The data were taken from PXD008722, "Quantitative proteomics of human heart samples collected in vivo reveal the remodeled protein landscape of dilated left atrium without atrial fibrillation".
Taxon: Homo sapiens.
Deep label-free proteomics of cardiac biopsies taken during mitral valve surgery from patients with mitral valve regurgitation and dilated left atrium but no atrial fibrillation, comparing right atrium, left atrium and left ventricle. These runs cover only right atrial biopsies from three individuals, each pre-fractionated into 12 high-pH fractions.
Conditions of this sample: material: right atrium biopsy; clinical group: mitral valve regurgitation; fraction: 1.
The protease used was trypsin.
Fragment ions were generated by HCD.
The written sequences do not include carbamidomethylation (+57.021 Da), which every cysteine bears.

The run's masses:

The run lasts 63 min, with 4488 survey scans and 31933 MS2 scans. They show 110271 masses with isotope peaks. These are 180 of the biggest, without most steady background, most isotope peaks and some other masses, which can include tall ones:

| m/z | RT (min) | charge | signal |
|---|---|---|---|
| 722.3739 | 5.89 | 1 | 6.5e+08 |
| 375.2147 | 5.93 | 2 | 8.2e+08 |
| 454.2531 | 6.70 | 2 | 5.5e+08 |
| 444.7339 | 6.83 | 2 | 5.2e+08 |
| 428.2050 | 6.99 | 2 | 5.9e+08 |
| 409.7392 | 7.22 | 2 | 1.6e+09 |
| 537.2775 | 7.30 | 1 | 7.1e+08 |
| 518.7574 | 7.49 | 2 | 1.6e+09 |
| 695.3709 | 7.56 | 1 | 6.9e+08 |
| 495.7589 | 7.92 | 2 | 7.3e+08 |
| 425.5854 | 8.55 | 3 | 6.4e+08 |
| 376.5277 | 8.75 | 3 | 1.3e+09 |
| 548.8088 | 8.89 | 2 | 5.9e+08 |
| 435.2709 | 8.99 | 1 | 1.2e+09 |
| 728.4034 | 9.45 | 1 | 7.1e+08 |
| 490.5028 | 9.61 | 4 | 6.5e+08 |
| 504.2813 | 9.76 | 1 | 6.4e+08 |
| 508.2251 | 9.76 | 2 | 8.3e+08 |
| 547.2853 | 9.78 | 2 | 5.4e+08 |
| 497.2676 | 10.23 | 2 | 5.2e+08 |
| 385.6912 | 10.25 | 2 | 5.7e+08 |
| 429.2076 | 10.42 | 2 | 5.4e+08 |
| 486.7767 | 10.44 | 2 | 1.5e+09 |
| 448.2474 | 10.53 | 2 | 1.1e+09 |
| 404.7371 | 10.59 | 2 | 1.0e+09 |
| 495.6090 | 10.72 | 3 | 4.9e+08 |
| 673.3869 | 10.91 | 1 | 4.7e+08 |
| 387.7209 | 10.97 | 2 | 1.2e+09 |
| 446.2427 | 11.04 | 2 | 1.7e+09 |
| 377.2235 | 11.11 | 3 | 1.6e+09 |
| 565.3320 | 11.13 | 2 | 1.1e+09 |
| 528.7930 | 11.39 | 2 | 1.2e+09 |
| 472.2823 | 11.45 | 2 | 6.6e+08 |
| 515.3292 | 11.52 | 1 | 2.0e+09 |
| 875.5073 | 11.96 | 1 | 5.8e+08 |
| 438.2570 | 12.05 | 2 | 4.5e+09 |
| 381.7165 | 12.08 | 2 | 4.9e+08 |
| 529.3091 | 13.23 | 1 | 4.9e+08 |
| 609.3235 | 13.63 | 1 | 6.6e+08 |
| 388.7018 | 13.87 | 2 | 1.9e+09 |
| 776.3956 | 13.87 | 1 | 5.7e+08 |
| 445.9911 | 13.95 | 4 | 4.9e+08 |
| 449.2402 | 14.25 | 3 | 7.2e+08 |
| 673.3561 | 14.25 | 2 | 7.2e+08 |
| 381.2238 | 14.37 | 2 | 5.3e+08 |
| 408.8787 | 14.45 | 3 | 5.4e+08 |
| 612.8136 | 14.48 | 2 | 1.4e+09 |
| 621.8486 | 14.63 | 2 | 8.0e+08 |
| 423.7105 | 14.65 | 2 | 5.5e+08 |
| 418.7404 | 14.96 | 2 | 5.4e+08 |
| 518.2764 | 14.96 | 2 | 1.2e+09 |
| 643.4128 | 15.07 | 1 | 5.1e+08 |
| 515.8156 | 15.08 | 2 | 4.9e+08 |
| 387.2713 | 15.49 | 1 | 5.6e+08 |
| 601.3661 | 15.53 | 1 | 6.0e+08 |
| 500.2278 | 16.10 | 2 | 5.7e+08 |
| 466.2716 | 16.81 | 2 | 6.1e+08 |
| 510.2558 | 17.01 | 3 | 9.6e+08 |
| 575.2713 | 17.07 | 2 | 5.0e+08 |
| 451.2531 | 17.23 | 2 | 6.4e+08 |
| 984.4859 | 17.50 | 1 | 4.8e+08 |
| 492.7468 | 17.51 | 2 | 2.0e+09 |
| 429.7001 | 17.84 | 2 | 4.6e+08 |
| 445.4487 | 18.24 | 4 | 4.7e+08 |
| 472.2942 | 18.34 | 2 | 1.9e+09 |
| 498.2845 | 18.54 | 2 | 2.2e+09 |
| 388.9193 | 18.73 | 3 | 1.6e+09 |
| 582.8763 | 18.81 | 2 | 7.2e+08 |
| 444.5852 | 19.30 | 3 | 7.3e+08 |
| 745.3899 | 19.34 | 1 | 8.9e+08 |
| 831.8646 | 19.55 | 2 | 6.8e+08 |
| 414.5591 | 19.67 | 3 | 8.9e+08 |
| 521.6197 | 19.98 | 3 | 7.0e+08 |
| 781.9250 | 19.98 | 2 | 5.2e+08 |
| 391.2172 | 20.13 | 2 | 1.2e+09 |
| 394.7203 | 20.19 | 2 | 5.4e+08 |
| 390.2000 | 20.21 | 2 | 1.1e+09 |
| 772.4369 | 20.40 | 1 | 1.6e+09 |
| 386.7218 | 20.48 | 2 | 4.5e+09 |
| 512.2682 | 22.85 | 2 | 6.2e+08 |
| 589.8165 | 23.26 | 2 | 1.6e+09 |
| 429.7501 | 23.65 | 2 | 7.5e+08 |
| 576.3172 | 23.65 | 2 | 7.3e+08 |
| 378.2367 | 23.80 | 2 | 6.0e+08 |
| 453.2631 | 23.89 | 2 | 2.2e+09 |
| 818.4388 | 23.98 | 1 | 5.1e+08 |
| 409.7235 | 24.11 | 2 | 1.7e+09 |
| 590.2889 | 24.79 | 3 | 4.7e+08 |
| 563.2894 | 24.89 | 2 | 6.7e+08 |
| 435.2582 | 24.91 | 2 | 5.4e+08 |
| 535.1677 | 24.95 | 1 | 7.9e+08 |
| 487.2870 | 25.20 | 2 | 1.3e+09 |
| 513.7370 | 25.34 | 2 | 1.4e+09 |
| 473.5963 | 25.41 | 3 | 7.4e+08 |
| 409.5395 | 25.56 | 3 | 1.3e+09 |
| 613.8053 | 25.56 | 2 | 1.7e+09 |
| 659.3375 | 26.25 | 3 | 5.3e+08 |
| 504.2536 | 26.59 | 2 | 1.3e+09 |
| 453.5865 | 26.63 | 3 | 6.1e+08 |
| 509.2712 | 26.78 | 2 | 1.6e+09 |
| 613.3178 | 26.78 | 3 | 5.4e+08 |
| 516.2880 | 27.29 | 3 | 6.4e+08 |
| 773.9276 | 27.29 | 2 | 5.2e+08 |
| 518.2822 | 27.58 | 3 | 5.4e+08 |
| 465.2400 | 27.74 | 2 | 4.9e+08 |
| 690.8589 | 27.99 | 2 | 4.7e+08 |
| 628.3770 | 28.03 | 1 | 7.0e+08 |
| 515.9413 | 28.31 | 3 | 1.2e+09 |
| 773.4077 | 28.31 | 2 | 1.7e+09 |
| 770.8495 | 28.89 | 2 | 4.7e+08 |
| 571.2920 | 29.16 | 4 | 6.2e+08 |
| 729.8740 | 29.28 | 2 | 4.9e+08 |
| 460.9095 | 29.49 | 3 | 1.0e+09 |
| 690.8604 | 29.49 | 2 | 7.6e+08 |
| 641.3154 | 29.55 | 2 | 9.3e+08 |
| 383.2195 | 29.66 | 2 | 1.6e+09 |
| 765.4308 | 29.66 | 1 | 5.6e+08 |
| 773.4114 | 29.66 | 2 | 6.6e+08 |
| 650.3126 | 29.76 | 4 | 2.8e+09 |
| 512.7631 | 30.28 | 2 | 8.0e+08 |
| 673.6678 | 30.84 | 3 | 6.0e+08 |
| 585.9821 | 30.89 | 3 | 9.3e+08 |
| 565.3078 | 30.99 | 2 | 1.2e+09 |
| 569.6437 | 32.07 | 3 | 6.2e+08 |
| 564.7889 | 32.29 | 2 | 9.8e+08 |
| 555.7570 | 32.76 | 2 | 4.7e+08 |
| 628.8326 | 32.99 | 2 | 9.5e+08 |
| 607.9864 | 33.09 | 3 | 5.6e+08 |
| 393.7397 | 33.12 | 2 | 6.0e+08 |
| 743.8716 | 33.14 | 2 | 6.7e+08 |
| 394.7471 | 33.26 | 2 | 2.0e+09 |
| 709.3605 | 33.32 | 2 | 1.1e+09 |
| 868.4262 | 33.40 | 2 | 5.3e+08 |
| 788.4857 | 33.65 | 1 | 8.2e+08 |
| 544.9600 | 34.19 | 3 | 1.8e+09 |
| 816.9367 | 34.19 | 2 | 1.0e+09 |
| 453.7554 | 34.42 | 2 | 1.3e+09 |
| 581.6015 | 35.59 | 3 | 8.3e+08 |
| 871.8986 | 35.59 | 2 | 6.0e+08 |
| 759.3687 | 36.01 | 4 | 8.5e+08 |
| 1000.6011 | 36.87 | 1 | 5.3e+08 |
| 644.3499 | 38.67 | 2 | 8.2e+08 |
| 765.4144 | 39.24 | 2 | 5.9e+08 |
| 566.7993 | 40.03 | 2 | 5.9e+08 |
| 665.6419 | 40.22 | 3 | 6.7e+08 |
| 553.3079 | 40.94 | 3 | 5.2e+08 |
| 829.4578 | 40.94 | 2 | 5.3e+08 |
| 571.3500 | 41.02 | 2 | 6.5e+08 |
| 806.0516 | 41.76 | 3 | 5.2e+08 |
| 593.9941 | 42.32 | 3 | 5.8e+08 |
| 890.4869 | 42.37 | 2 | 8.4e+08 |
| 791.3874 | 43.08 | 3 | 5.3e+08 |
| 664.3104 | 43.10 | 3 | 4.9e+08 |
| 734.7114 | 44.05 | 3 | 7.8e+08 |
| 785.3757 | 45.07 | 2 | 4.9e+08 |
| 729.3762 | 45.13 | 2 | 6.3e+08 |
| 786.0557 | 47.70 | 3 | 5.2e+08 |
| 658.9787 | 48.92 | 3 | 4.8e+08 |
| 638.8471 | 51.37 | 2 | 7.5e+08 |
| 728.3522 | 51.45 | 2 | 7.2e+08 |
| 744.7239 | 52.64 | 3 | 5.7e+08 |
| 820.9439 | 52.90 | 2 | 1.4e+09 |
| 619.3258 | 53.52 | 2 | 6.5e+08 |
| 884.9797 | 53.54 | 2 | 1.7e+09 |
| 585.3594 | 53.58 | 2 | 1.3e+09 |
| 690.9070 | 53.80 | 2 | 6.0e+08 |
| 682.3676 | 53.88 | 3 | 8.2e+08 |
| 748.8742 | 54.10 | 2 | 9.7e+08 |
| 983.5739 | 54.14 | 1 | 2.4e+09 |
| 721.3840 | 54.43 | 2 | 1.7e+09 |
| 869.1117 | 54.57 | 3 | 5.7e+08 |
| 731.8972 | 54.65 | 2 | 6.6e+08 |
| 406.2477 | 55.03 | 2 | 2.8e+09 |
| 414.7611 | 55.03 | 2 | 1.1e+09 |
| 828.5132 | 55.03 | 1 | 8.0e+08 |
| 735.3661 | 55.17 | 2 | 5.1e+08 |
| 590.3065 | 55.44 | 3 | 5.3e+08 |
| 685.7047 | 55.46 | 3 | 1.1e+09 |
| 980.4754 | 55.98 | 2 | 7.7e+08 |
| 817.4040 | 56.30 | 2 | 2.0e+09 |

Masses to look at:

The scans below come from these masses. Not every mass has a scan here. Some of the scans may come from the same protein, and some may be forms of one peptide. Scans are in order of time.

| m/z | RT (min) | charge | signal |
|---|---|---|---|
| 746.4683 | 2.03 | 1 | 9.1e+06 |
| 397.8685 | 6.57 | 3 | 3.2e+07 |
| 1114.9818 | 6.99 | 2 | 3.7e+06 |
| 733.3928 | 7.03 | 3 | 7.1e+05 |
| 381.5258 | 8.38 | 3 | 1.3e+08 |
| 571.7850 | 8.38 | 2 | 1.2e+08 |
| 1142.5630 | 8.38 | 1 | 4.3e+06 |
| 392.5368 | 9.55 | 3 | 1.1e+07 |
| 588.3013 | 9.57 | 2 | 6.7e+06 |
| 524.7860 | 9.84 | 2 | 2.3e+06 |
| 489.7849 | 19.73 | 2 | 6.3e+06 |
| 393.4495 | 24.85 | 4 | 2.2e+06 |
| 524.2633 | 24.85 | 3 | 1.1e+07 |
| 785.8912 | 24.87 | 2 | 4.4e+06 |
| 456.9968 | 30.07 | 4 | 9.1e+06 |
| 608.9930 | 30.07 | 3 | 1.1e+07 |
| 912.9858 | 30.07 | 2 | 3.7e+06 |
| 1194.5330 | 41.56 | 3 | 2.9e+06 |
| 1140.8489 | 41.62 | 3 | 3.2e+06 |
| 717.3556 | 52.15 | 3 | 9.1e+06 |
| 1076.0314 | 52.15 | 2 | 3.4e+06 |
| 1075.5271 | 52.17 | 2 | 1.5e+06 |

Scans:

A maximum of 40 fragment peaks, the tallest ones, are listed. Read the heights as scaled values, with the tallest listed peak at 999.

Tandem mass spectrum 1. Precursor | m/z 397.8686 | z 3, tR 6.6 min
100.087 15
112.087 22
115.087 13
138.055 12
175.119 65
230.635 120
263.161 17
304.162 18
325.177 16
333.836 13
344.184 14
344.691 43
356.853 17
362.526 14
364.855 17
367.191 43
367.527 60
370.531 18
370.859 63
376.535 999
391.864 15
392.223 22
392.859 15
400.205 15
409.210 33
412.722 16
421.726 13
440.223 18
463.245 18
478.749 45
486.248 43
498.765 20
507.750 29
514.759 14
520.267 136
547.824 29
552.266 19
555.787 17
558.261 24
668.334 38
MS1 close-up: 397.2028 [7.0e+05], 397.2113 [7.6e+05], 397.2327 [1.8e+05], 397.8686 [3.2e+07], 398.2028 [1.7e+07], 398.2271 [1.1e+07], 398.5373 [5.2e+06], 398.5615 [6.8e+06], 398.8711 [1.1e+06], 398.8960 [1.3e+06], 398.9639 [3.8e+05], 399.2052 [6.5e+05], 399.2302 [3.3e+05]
Peptide call: AM(ox)RELDRER
Reliability: 0.99
Protein: Charged multivesicular body protein 2a (CHMP2A, O43633)
Ions assigned: 376.54 = prec-CH4SO+++; 230.64 = y3++; 175.12 = y1; 478.75 = y7-NH3++; 344.69 = y5++; 668.33 = b6-CH4SO; 409.21 = y6++; 558.26 = y4-NH3; 112.09 = immonium R-NH3; 552.27 = y8-NH3++; 304.16 = y2; 440.22 = b4-CH4SO; 325.18 = y7+++; 400.21 = y6-H2O++; 391.86 = prec-H2O+++

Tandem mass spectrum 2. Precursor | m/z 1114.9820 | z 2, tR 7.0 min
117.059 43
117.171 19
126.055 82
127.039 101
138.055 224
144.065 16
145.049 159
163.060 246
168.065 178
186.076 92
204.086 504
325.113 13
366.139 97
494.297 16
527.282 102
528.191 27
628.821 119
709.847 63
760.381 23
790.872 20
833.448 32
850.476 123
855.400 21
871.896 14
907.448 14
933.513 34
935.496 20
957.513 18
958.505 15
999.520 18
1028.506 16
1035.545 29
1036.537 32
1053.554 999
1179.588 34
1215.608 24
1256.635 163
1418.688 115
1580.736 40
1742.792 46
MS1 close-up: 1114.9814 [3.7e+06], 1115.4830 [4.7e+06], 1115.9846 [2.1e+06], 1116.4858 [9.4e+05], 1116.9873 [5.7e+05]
Peptide call: none found

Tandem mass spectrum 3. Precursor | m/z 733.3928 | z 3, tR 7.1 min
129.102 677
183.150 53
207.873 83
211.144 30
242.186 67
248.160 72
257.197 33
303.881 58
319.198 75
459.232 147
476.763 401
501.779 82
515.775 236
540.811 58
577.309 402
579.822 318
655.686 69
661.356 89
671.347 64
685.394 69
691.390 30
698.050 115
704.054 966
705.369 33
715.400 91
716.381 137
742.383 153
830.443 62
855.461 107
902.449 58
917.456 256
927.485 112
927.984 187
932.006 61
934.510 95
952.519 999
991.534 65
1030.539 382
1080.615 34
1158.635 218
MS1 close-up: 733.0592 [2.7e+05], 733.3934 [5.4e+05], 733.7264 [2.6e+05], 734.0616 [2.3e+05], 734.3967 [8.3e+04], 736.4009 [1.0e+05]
Peptide call: none found

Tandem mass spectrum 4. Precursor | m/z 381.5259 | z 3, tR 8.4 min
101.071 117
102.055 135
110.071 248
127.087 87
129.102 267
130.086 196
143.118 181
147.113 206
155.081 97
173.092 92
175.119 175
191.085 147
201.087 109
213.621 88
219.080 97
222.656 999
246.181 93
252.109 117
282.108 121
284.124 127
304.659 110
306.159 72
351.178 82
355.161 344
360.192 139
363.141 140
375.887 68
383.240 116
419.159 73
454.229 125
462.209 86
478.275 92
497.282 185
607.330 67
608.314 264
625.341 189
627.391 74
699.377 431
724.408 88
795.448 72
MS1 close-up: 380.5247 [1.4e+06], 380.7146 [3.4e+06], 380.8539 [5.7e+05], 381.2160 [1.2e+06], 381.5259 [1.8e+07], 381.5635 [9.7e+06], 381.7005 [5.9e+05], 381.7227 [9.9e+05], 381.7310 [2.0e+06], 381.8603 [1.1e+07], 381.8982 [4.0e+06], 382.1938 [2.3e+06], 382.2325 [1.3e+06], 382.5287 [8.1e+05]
Peptide call: M(ox)AEAVQNHVK
Reliability: 0.99
Protein: Thioredoxin reductase 2, mitochondrial (TXNRD2, Q9NNW7)
Ions assigned: 355.16 = b4-CH4SO; 129.10 = y1-H2O; 608.31 = y5-NH3; 110.07 = immonium H; 147.11 = y1; 130.09 = y1-NH3; 625.34 = y5; 497.28 = y4; 191.09 = a2; 360.19 = prec-CH4SO+++; 102.06 = immonium E; 284.12 = b3-CH4SO; 454.23 = b5-CH4SO; 101.07 = immonium Q; 383.24 = y3; 304.66 = y5-NH3++; 219.08 = b2; 155.08 = b2-CH4SO; 246.18 = y2; 724.41 = y6; 351.18 = int(NHV); 419.16 = b4; 795.45 = y7

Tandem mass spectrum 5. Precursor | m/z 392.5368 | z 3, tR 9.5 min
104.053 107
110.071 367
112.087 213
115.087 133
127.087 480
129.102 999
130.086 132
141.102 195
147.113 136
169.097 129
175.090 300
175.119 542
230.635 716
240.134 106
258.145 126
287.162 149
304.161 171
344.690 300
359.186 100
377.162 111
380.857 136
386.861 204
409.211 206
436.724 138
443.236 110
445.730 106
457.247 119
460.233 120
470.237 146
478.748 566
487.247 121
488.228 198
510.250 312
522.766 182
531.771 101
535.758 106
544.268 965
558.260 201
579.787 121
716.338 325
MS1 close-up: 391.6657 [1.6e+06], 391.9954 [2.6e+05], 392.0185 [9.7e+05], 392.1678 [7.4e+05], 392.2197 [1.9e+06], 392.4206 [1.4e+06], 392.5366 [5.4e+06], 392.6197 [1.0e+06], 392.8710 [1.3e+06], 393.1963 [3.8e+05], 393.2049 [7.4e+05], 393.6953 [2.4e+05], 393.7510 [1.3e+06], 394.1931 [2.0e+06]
Compared with scan 1, this peptide measures about 16.00 Da lighter. The peaks in common include scan 1's y1, y2, y3++, y5++ and y6++.
Peptide call: AMRELDRER
Reliability: 0.99
Protein: Charged multivesicular body protein 2a (CHMP2A, O43633)
Ions assigned: 544.27 = y8-NH3++; 230.64 = y3++; 478.75 = y7-NH3++; 175.12 = y1; 716.34 = b6; 175.09 = a2; 344.69 = y5++; 112.09 = immonium R-NH3; 409.21 = y6++; 386.86 = prec-NH3+++; 558.26 = y4-NH3; 488.23 = b4; 304.16 = y2; 436.72 = b7++; 460.23 = a4; 443.24 = y3-NH3; 104.05 = immonium M; 359.19 = b3

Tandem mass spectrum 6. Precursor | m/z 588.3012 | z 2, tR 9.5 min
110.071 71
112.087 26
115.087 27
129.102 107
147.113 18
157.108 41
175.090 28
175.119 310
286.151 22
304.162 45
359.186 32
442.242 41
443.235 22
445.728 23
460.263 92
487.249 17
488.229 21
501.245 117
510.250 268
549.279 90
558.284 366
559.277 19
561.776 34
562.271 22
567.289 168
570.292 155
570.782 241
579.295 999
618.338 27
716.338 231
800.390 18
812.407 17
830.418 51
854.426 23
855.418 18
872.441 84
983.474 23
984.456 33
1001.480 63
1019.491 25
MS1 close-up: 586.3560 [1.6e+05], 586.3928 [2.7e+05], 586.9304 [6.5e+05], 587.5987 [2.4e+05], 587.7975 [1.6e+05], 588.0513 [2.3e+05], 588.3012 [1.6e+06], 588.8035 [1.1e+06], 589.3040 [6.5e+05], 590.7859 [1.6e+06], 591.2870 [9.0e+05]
The same neutral mass as scan 5, in a different charge state and at about the same time. The peaks in common include scan 5's b3, b4, b6, y1 and y2.
Peptide call: AMRELDRER
Reliability: 0.99
Protein: Charged multivesicular body protein 2a (CHMP2A, O43633)
Ions assigned: 579.30 = prec-H2O++; 175.12 = y1; 716.34 = b6; 501.25 = b8++; 460.26 = y3; 872.44 = b7; 1001.48 = b8; 304.16 = y2; 157.11 = y1-H2O; 984.46 = b8-NH3; 359.19 = b3; 175.09 = a2; 112.09 = immonium R-NH3; 854.43 = b7-H2O; 983.47 = b8-H2O; 286.15 = y2-H2O; 443.24 = y3-NH3; 488.23 = b4; 800.39 = y6-NH3; 855.42 = b7-NH3

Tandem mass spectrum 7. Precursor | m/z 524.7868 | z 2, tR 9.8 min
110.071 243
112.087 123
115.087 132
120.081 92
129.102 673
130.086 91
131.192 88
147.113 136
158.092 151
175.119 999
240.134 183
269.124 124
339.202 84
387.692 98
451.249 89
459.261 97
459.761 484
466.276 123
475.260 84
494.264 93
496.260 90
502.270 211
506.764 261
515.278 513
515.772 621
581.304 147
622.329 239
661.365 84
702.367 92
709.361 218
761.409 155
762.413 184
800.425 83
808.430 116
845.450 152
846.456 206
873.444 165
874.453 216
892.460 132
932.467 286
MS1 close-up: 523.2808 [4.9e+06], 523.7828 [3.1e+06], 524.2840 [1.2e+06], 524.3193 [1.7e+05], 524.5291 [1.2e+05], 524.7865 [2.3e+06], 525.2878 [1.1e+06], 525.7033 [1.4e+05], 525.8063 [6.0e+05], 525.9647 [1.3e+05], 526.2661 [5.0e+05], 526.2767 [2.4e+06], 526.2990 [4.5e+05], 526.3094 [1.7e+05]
Peptide call: VGNRFQTAR
Reliability: 0.99
Protein: Glyoxalase domain-containing protein 4 (GLOD4, Q9HC38)
Ions assigned: 175.12 = y1; 129.10 = a2; 932.47 = y8-NH3; 622.33 = y5; 874.45 = b8; 846.46 = a8; 761.41 = y6-NH3; 158.09 = y1-NH3; 112.09 = immonium R-NH3; 702.37 = b6; 120.08 = immonium F; 475.26 = y4

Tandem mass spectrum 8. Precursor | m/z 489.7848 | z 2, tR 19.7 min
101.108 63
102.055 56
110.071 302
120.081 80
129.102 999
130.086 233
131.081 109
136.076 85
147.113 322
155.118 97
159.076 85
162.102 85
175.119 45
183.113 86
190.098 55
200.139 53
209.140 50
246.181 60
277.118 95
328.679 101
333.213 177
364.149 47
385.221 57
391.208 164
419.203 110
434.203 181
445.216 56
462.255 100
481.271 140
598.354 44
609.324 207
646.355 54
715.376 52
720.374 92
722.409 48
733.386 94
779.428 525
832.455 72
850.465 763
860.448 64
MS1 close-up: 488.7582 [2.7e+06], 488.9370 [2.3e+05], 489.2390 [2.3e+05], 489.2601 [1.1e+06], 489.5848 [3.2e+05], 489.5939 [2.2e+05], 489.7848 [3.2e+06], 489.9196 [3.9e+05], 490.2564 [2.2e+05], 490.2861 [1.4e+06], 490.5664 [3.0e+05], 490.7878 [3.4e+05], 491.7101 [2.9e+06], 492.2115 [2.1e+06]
Peptide call: KAGIFQ(deam)SVK
Reliability: 0.99
Protein: Cytochrome c oxidase subunit 6C (COX6C, P09669)
Ions assigned: 129.10 = y1-H2O; 850.47 = y8; 779.43 = y7; 147.11 = y1; 130.09 = y1-NH3; 609.32 = y5; 333.21 = y3; 481.27 = prec-NH3++; 462.26 = y4; 277.12 = int(FQ(deam)); 733.39 = b7; 183.11 = b2-NH3; 120.08 = immonium F; 832.46 = b8; 101.11 = a1; 246.18 = y2; 646.36 = b6; 200.14 = b2; 715.38 = b7-H2O; 722.41 = y6; 364.15 = int(FQ(deam)S)

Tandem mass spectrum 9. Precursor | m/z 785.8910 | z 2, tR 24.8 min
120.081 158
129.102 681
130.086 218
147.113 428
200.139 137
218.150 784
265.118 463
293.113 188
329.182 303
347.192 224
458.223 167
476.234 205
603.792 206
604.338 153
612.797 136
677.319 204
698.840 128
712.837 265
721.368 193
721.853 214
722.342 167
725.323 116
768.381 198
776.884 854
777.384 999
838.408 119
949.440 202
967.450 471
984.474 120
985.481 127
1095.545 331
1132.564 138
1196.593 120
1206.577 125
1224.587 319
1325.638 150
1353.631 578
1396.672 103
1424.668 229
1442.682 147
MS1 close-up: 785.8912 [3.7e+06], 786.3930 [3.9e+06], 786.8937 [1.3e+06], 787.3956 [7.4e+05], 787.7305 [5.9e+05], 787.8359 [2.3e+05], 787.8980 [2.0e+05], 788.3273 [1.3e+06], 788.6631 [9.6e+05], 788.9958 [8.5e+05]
Peptide call: EYFERLEKEEAK
Reliability: 0.99
Protein: cAMP-dependent protein kinase type I-alpha regulatory subunit (PRKAR1A, P10644)
Ions assigned: 777.38 = prec-H2O++ 13C; 776.88 = prec-H2O++; 218.15 = y2; 129.10 = y1-H2O; 1353.63 = b10; 967.45 = b7; 265.12 = a2; 147.11 = y1; 1095.55 = b8; 1224.59 = b9; 329.18 = y3-H2O; 712.84 = b11++; 1424.67 = b11; 347.19 = y3; 130.09 = y1-NH3; 603.79 = b9-H2O++; 476.23 = y4; 677.32 = b10++; 949.44 = b7-H2O; 721.37 = y11++; 293.11 = b2; 458.22 = y4-H2O; 120.08 = immonium F; 1325.64 = a10; 200.14 = y2-H2O; 612.80 = b9++; 1206.58 = b9-H2O; 1196.59 = a9; 838.41 = b6; 725.32 = b5; 1396.67 = a11

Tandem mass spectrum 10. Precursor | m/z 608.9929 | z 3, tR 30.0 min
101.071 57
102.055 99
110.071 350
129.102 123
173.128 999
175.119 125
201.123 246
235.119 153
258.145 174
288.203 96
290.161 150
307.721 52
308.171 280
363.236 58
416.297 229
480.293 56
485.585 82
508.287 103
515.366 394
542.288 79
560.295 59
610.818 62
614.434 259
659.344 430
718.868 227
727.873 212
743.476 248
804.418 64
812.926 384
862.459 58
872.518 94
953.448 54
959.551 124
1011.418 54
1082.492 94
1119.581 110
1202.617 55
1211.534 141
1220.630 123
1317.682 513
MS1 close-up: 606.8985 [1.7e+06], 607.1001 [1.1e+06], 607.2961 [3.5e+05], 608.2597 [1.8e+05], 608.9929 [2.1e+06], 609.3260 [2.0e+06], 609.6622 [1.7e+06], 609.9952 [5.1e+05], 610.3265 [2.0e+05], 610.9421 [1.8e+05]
Peptide call: TVGIHPTCSEEVVKLR
Reliability: 0.99
Protein: Thioredoxin reductase 2, mitochondrial (TXNRD2, Q9NNW7)
Ions assigned: 173.13 = a2; 1317.68 = y11; 659.34 = y11++; 515.37 = y4; 812.93 = y14++; 110.07 = immonium H; 308.17 = int(GIH); 614.43 = y5; 743.48 = y6; 201.12 = b2; 416.30 = y3; 718.87 = y12-H2O++; 727.87 = y12++; 258.15 = b3; 235.12 = int(HP); 1211.53 = b11; 175.12 = y1; 959.55 = y8; 1220.63 = y10; 1119.58 = y9; 508.29 = b5; 102.06 = immonium E; 288.20 = y2; 872.52 = y7; 1082.49 = b10; 542.29 = y14+++; 804.42 = y14-NH3++; 610.82 = y10++; 560.30 = y9++; 862.46 = y15++; 363.24 = y6-H2O++; 480.29 = a5; 1202.62 = y10-H2O; 953.45 = b9; 307.72 = y5++

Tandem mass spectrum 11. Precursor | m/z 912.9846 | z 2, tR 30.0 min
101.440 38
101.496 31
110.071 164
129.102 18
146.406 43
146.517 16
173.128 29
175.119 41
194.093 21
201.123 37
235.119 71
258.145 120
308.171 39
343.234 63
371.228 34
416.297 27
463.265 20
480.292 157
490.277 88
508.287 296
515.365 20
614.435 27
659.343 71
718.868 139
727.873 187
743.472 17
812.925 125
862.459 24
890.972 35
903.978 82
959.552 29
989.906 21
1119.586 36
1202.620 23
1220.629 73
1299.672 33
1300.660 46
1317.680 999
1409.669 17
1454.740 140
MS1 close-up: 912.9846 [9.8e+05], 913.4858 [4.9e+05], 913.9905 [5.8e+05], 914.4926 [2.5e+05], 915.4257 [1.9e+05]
Same neutral mass as scan 10, at another charge and at about the same time. Shared peaks include scan 10's y8, y9, y10, y11, y11++, y12++, y14++ and y15++.
Peptide call: TVGIHPTCSEEVVKLR
Reliability: 0.99
Protein: Thioredoxin reductase 2, mitochondrial (TXNRD2, Q9NNW7)
Ions assigned: 1317.68 = y11; 508.29 = b5; 727.87 = y12++; 110.07 = immonium H; 480.29 = a5; 1454.74 = y12; 718.87 = y12-H2O++; 812.93 = y14++; 258.15 = b3; 490.28 = b5-H2O; 903.98 = prec-H2O++; 1220.63 = y10; 659.34 = y11++; 235.12 = int(HP); 343.23 = a4; 1300.66 = y11-NH3; 175.12 = y1; 308.17 = int(GIH); 201.12 = b2; 1119.59 = y9; 371.23 = b4; 1299.67 = y11-H2O; 959.55 = y8; 173.13 = a2; 416.30 = y3; 614.44 = y5; 862.46 = y15++; 1202.62 = y10-H2O; 515.37 = y4; 743.47 = y6; 1409.67 = b13

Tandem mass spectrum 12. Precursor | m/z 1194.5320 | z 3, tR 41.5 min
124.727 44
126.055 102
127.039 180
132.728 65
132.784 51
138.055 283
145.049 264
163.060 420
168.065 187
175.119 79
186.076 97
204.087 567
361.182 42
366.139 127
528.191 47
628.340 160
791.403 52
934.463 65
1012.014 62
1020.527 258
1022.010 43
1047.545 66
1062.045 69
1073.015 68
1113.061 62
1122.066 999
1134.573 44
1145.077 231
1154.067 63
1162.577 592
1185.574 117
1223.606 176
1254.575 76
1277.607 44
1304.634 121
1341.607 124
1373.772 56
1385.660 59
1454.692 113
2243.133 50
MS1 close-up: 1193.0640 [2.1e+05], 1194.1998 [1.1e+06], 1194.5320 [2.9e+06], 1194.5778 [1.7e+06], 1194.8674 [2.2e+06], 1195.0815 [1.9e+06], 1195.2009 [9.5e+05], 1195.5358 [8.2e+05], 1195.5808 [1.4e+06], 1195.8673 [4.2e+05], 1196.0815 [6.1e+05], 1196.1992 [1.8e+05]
Peptide call: unassigned

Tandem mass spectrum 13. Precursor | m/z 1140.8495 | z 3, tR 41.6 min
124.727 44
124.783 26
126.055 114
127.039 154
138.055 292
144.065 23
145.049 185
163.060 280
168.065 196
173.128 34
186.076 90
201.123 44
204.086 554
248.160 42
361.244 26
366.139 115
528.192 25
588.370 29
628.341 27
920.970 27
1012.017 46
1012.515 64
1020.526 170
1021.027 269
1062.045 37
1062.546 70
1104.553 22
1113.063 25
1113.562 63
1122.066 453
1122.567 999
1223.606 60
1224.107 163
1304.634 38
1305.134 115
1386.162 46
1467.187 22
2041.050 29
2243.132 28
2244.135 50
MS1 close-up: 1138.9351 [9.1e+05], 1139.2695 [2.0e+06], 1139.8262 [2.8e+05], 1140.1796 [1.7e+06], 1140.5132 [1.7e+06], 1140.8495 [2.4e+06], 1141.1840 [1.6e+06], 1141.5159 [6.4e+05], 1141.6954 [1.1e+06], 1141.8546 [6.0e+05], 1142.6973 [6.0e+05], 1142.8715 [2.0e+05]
Peptide call: TVLEN(HexNAc2Hex6)STSYEEAKNLLTK isolated at M+2
Reliability: 0.90
Protein: Acid ceramidase (ASAH1, Q13510)
Ions assigned: 1122.57 = Y1++ 13C; 204.09 = HexNAc oxonium; 1122.07 = Y1++; 138.06 = HexNAc fragment oxonium; 1021.03 = Y0++ 13C; 168.07 = HexNAc-2H2O oxonium; 1020.53 = Y0++; 1224.11 = Y2++ 13C; 366.14 = HexHexNAc oxonium; 1305.13 = Y3++ 13C; 186.08 = HexNAc-H2O oxonium; 1223.61 = Y2++; 2244.14 = Y1 13C; 201.12 = b2; 248.16 = y2; 1304.63 = Y3++; 173.13 = a2; 588.37 = y5; 2243.13 = Y1; 361.24 = y3; 528.19 = Hex2HexNAc oxonium; 144.07 = HexNAc fragment oxonium

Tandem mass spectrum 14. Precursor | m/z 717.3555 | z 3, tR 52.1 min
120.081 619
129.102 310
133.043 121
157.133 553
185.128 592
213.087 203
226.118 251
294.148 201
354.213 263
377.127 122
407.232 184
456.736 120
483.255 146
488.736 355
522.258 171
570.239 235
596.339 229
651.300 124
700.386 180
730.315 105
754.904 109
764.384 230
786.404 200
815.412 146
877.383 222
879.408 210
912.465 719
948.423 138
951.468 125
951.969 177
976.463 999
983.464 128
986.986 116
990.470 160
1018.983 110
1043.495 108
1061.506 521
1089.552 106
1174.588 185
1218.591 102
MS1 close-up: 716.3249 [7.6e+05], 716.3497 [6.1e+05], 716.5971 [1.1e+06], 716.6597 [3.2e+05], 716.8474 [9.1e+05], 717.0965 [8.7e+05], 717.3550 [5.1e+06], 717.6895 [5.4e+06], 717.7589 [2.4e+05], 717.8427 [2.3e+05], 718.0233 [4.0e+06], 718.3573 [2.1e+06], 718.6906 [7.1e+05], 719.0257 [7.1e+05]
Peptide call: IAFSCPQKELPDLEDLM(ox)K
Reliability: 0.99
Protein: Glyoxalase domain-containing protein 4 (GLOD4, Q9HC38)
Ions assigned: 976.46 = y8; 912.47 = y8-CH4SO; 120.08 = immonium F; 185.13 = b2; 157.13 = a2; 1061.51 = b9; 488.74 = y8++; 129.10 = y1-H2O; 354.21 = int(PQK); 226.12 = int(PQ); 570.24 = int(PDLED); 764.38 = y6; 596.34 = int(PQKEL); 879.41 = y7; 213.09 = int(PD); 294.15 = y2; 786.40 = y13++; 1174.59 = b10; 407.23 = y3; 700.39 = y6-CH4SO; 951.97 = y16-CH4SO++ 13C; 522.26 = y4; 483.26 = int(PQKE); 815.41 = y7-CH4SO; 983.46 = y16++; 951.47 = y16-CH4SO++; 651.30 = y5; 133.04 = immonium C(cam); 456.74 = y8-CH4SO++; 986.99 = y17-CH4SO++; 1018.98 = y17++; 1043.50 = b9-H2O; 1089.55 = y9; 1218.59 = y10

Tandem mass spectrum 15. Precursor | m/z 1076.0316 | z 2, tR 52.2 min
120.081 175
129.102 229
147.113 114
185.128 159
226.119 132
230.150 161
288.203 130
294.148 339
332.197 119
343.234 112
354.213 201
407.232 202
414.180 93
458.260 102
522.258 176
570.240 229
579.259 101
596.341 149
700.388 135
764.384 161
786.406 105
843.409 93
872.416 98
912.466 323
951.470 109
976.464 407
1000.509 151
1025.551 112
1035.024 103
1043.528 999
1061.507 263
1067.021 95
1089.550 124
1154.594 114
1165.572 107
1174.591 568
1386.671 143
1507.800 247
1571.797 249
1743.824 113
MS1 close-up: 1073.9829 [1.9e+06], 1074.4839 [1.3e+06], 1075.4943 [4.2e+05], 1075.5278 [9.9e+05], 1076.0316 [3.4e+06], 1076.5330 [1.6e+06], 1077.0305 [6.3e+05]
Peptide call: IAFSCPQKELPDLEDLM(ox)K isolated at M+1
Reliability: 0.99
Protein: Glyoxalase domain-containing protein 4 (GLOD4, Q9HC38)
Ions assigned: 1043.53 = prec-CH4SO++; 1174.59 = b10; 976.46 = y8; 294.15 = y2; 912.47 = y8-CH4SO; 1061.51 = b9; 1571.80 = y13; 1507.80 = y13-CH4SO; 129.10 = y1-H2O; 570.24 = int(PDLED); 407.23 = y3; 354.21 = int(PQK); 522.26 = y4; 120.08 = immonium F; 230.15 = y2-CH4SO; 764.38 = y6; 185.13 = b2; 596.34 = int(PQKEL); 1386.67 = b12; 700.39 = y6-CH4SO; 226.12 = int(PQ); 1089.55 = y9; 332.20 = b3; 1154.59 = y10-CH4SO; 147.11 = y1; 1743.82 = b15; 343.23 = y3-CH4SO; 1025.55 = y9-CH4SO; 786.41 = y13++; 458.26 = y4-CH4SO; 579.26 = b5; 872.42 = b15++; 1067.02 = prec-NH3++

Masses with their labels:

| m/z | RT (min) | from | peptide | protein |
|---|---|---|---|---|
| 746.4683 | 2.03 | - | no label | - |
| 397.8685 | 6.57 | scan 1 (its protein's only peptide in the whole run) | AM(ox)RELDRER | CHMP2A (rests on one peptide) |
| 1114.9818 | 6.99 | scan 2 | no label | - |
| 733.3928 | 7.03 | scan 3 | no label | - |
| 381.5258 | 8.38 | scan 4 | M(ox)AEAVQNHVK | TXNRD2 |
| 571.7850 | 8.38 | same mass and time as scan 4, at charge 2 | M(ox)AEAVQNHVK | TXNRD2 |
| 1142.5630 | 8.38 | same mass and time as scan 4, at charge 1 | M(ox)AEAVQNHVK | TXNRD2 |
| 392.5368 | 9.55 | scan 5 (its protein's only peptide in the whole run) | AMRELDRER | CHMP2A (rests on one peptide) |
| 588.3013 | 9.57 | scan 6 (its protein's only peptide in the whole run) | AMRELDRER | CHMP2A (rests on one peptide) |
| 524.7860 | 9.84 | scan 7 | VGNRFQTAR | GLOD4 |
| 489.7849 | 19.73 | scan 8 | KAGIFQ(deam)SVK | COX6C |
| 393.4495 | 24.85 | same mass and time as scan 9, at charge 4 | EYFERLEKEEAK | PRKAR1A |
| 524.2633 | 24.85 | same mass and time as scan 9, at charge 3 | EYFERLEKEEAK | PRKAR1A |
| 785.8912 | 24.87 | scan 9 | EYFERLEKEEAK | PRKAR1A |
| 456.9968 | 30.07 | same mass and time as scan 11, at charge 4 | TVGIHPTCSEEVVKLR | TXNRD2 |
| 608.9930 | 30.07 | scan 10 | TVGIHPTCSEEVVKLR | TXNRD2 |
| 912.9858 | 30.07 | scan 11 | TVGIHPTCSEEVVKLR | TXNRD2 |
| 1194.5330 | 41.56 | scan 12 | no label | - |
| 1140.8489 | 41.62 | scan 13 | TVLEN(HexNAc2Hex6)STSYEEAKNLLTK isolated at M+2 | ASAH1 |
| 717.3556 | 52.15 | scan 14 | IAFSCPQKELPDLEDLM(ox)K | GLOD4 |
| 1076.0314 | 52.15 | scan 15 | IAFSCPQKELPDLEDLM(ox)K isolated at M+1 | GLOD4 |
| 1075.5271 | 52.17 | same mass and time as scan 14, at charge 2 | IAFSCPQKELPDLEDLM(ox)K | GLOD4 |

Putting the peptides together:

- Scans 4, 10 and 11: 2 peptides of Thioredoxin reductase 2, mitochondrial (TXNRD2, Q9NNW7). These scans cover residues 128-137 and 493-508 of its 524 residues.
- Scans 7, 14 and 15: 2 peptides of Glyoxalase domain-containing protein 4 (GLOD4, Q9HC38). These scans cover residues 13-21 and 217-234 of its 313 residues.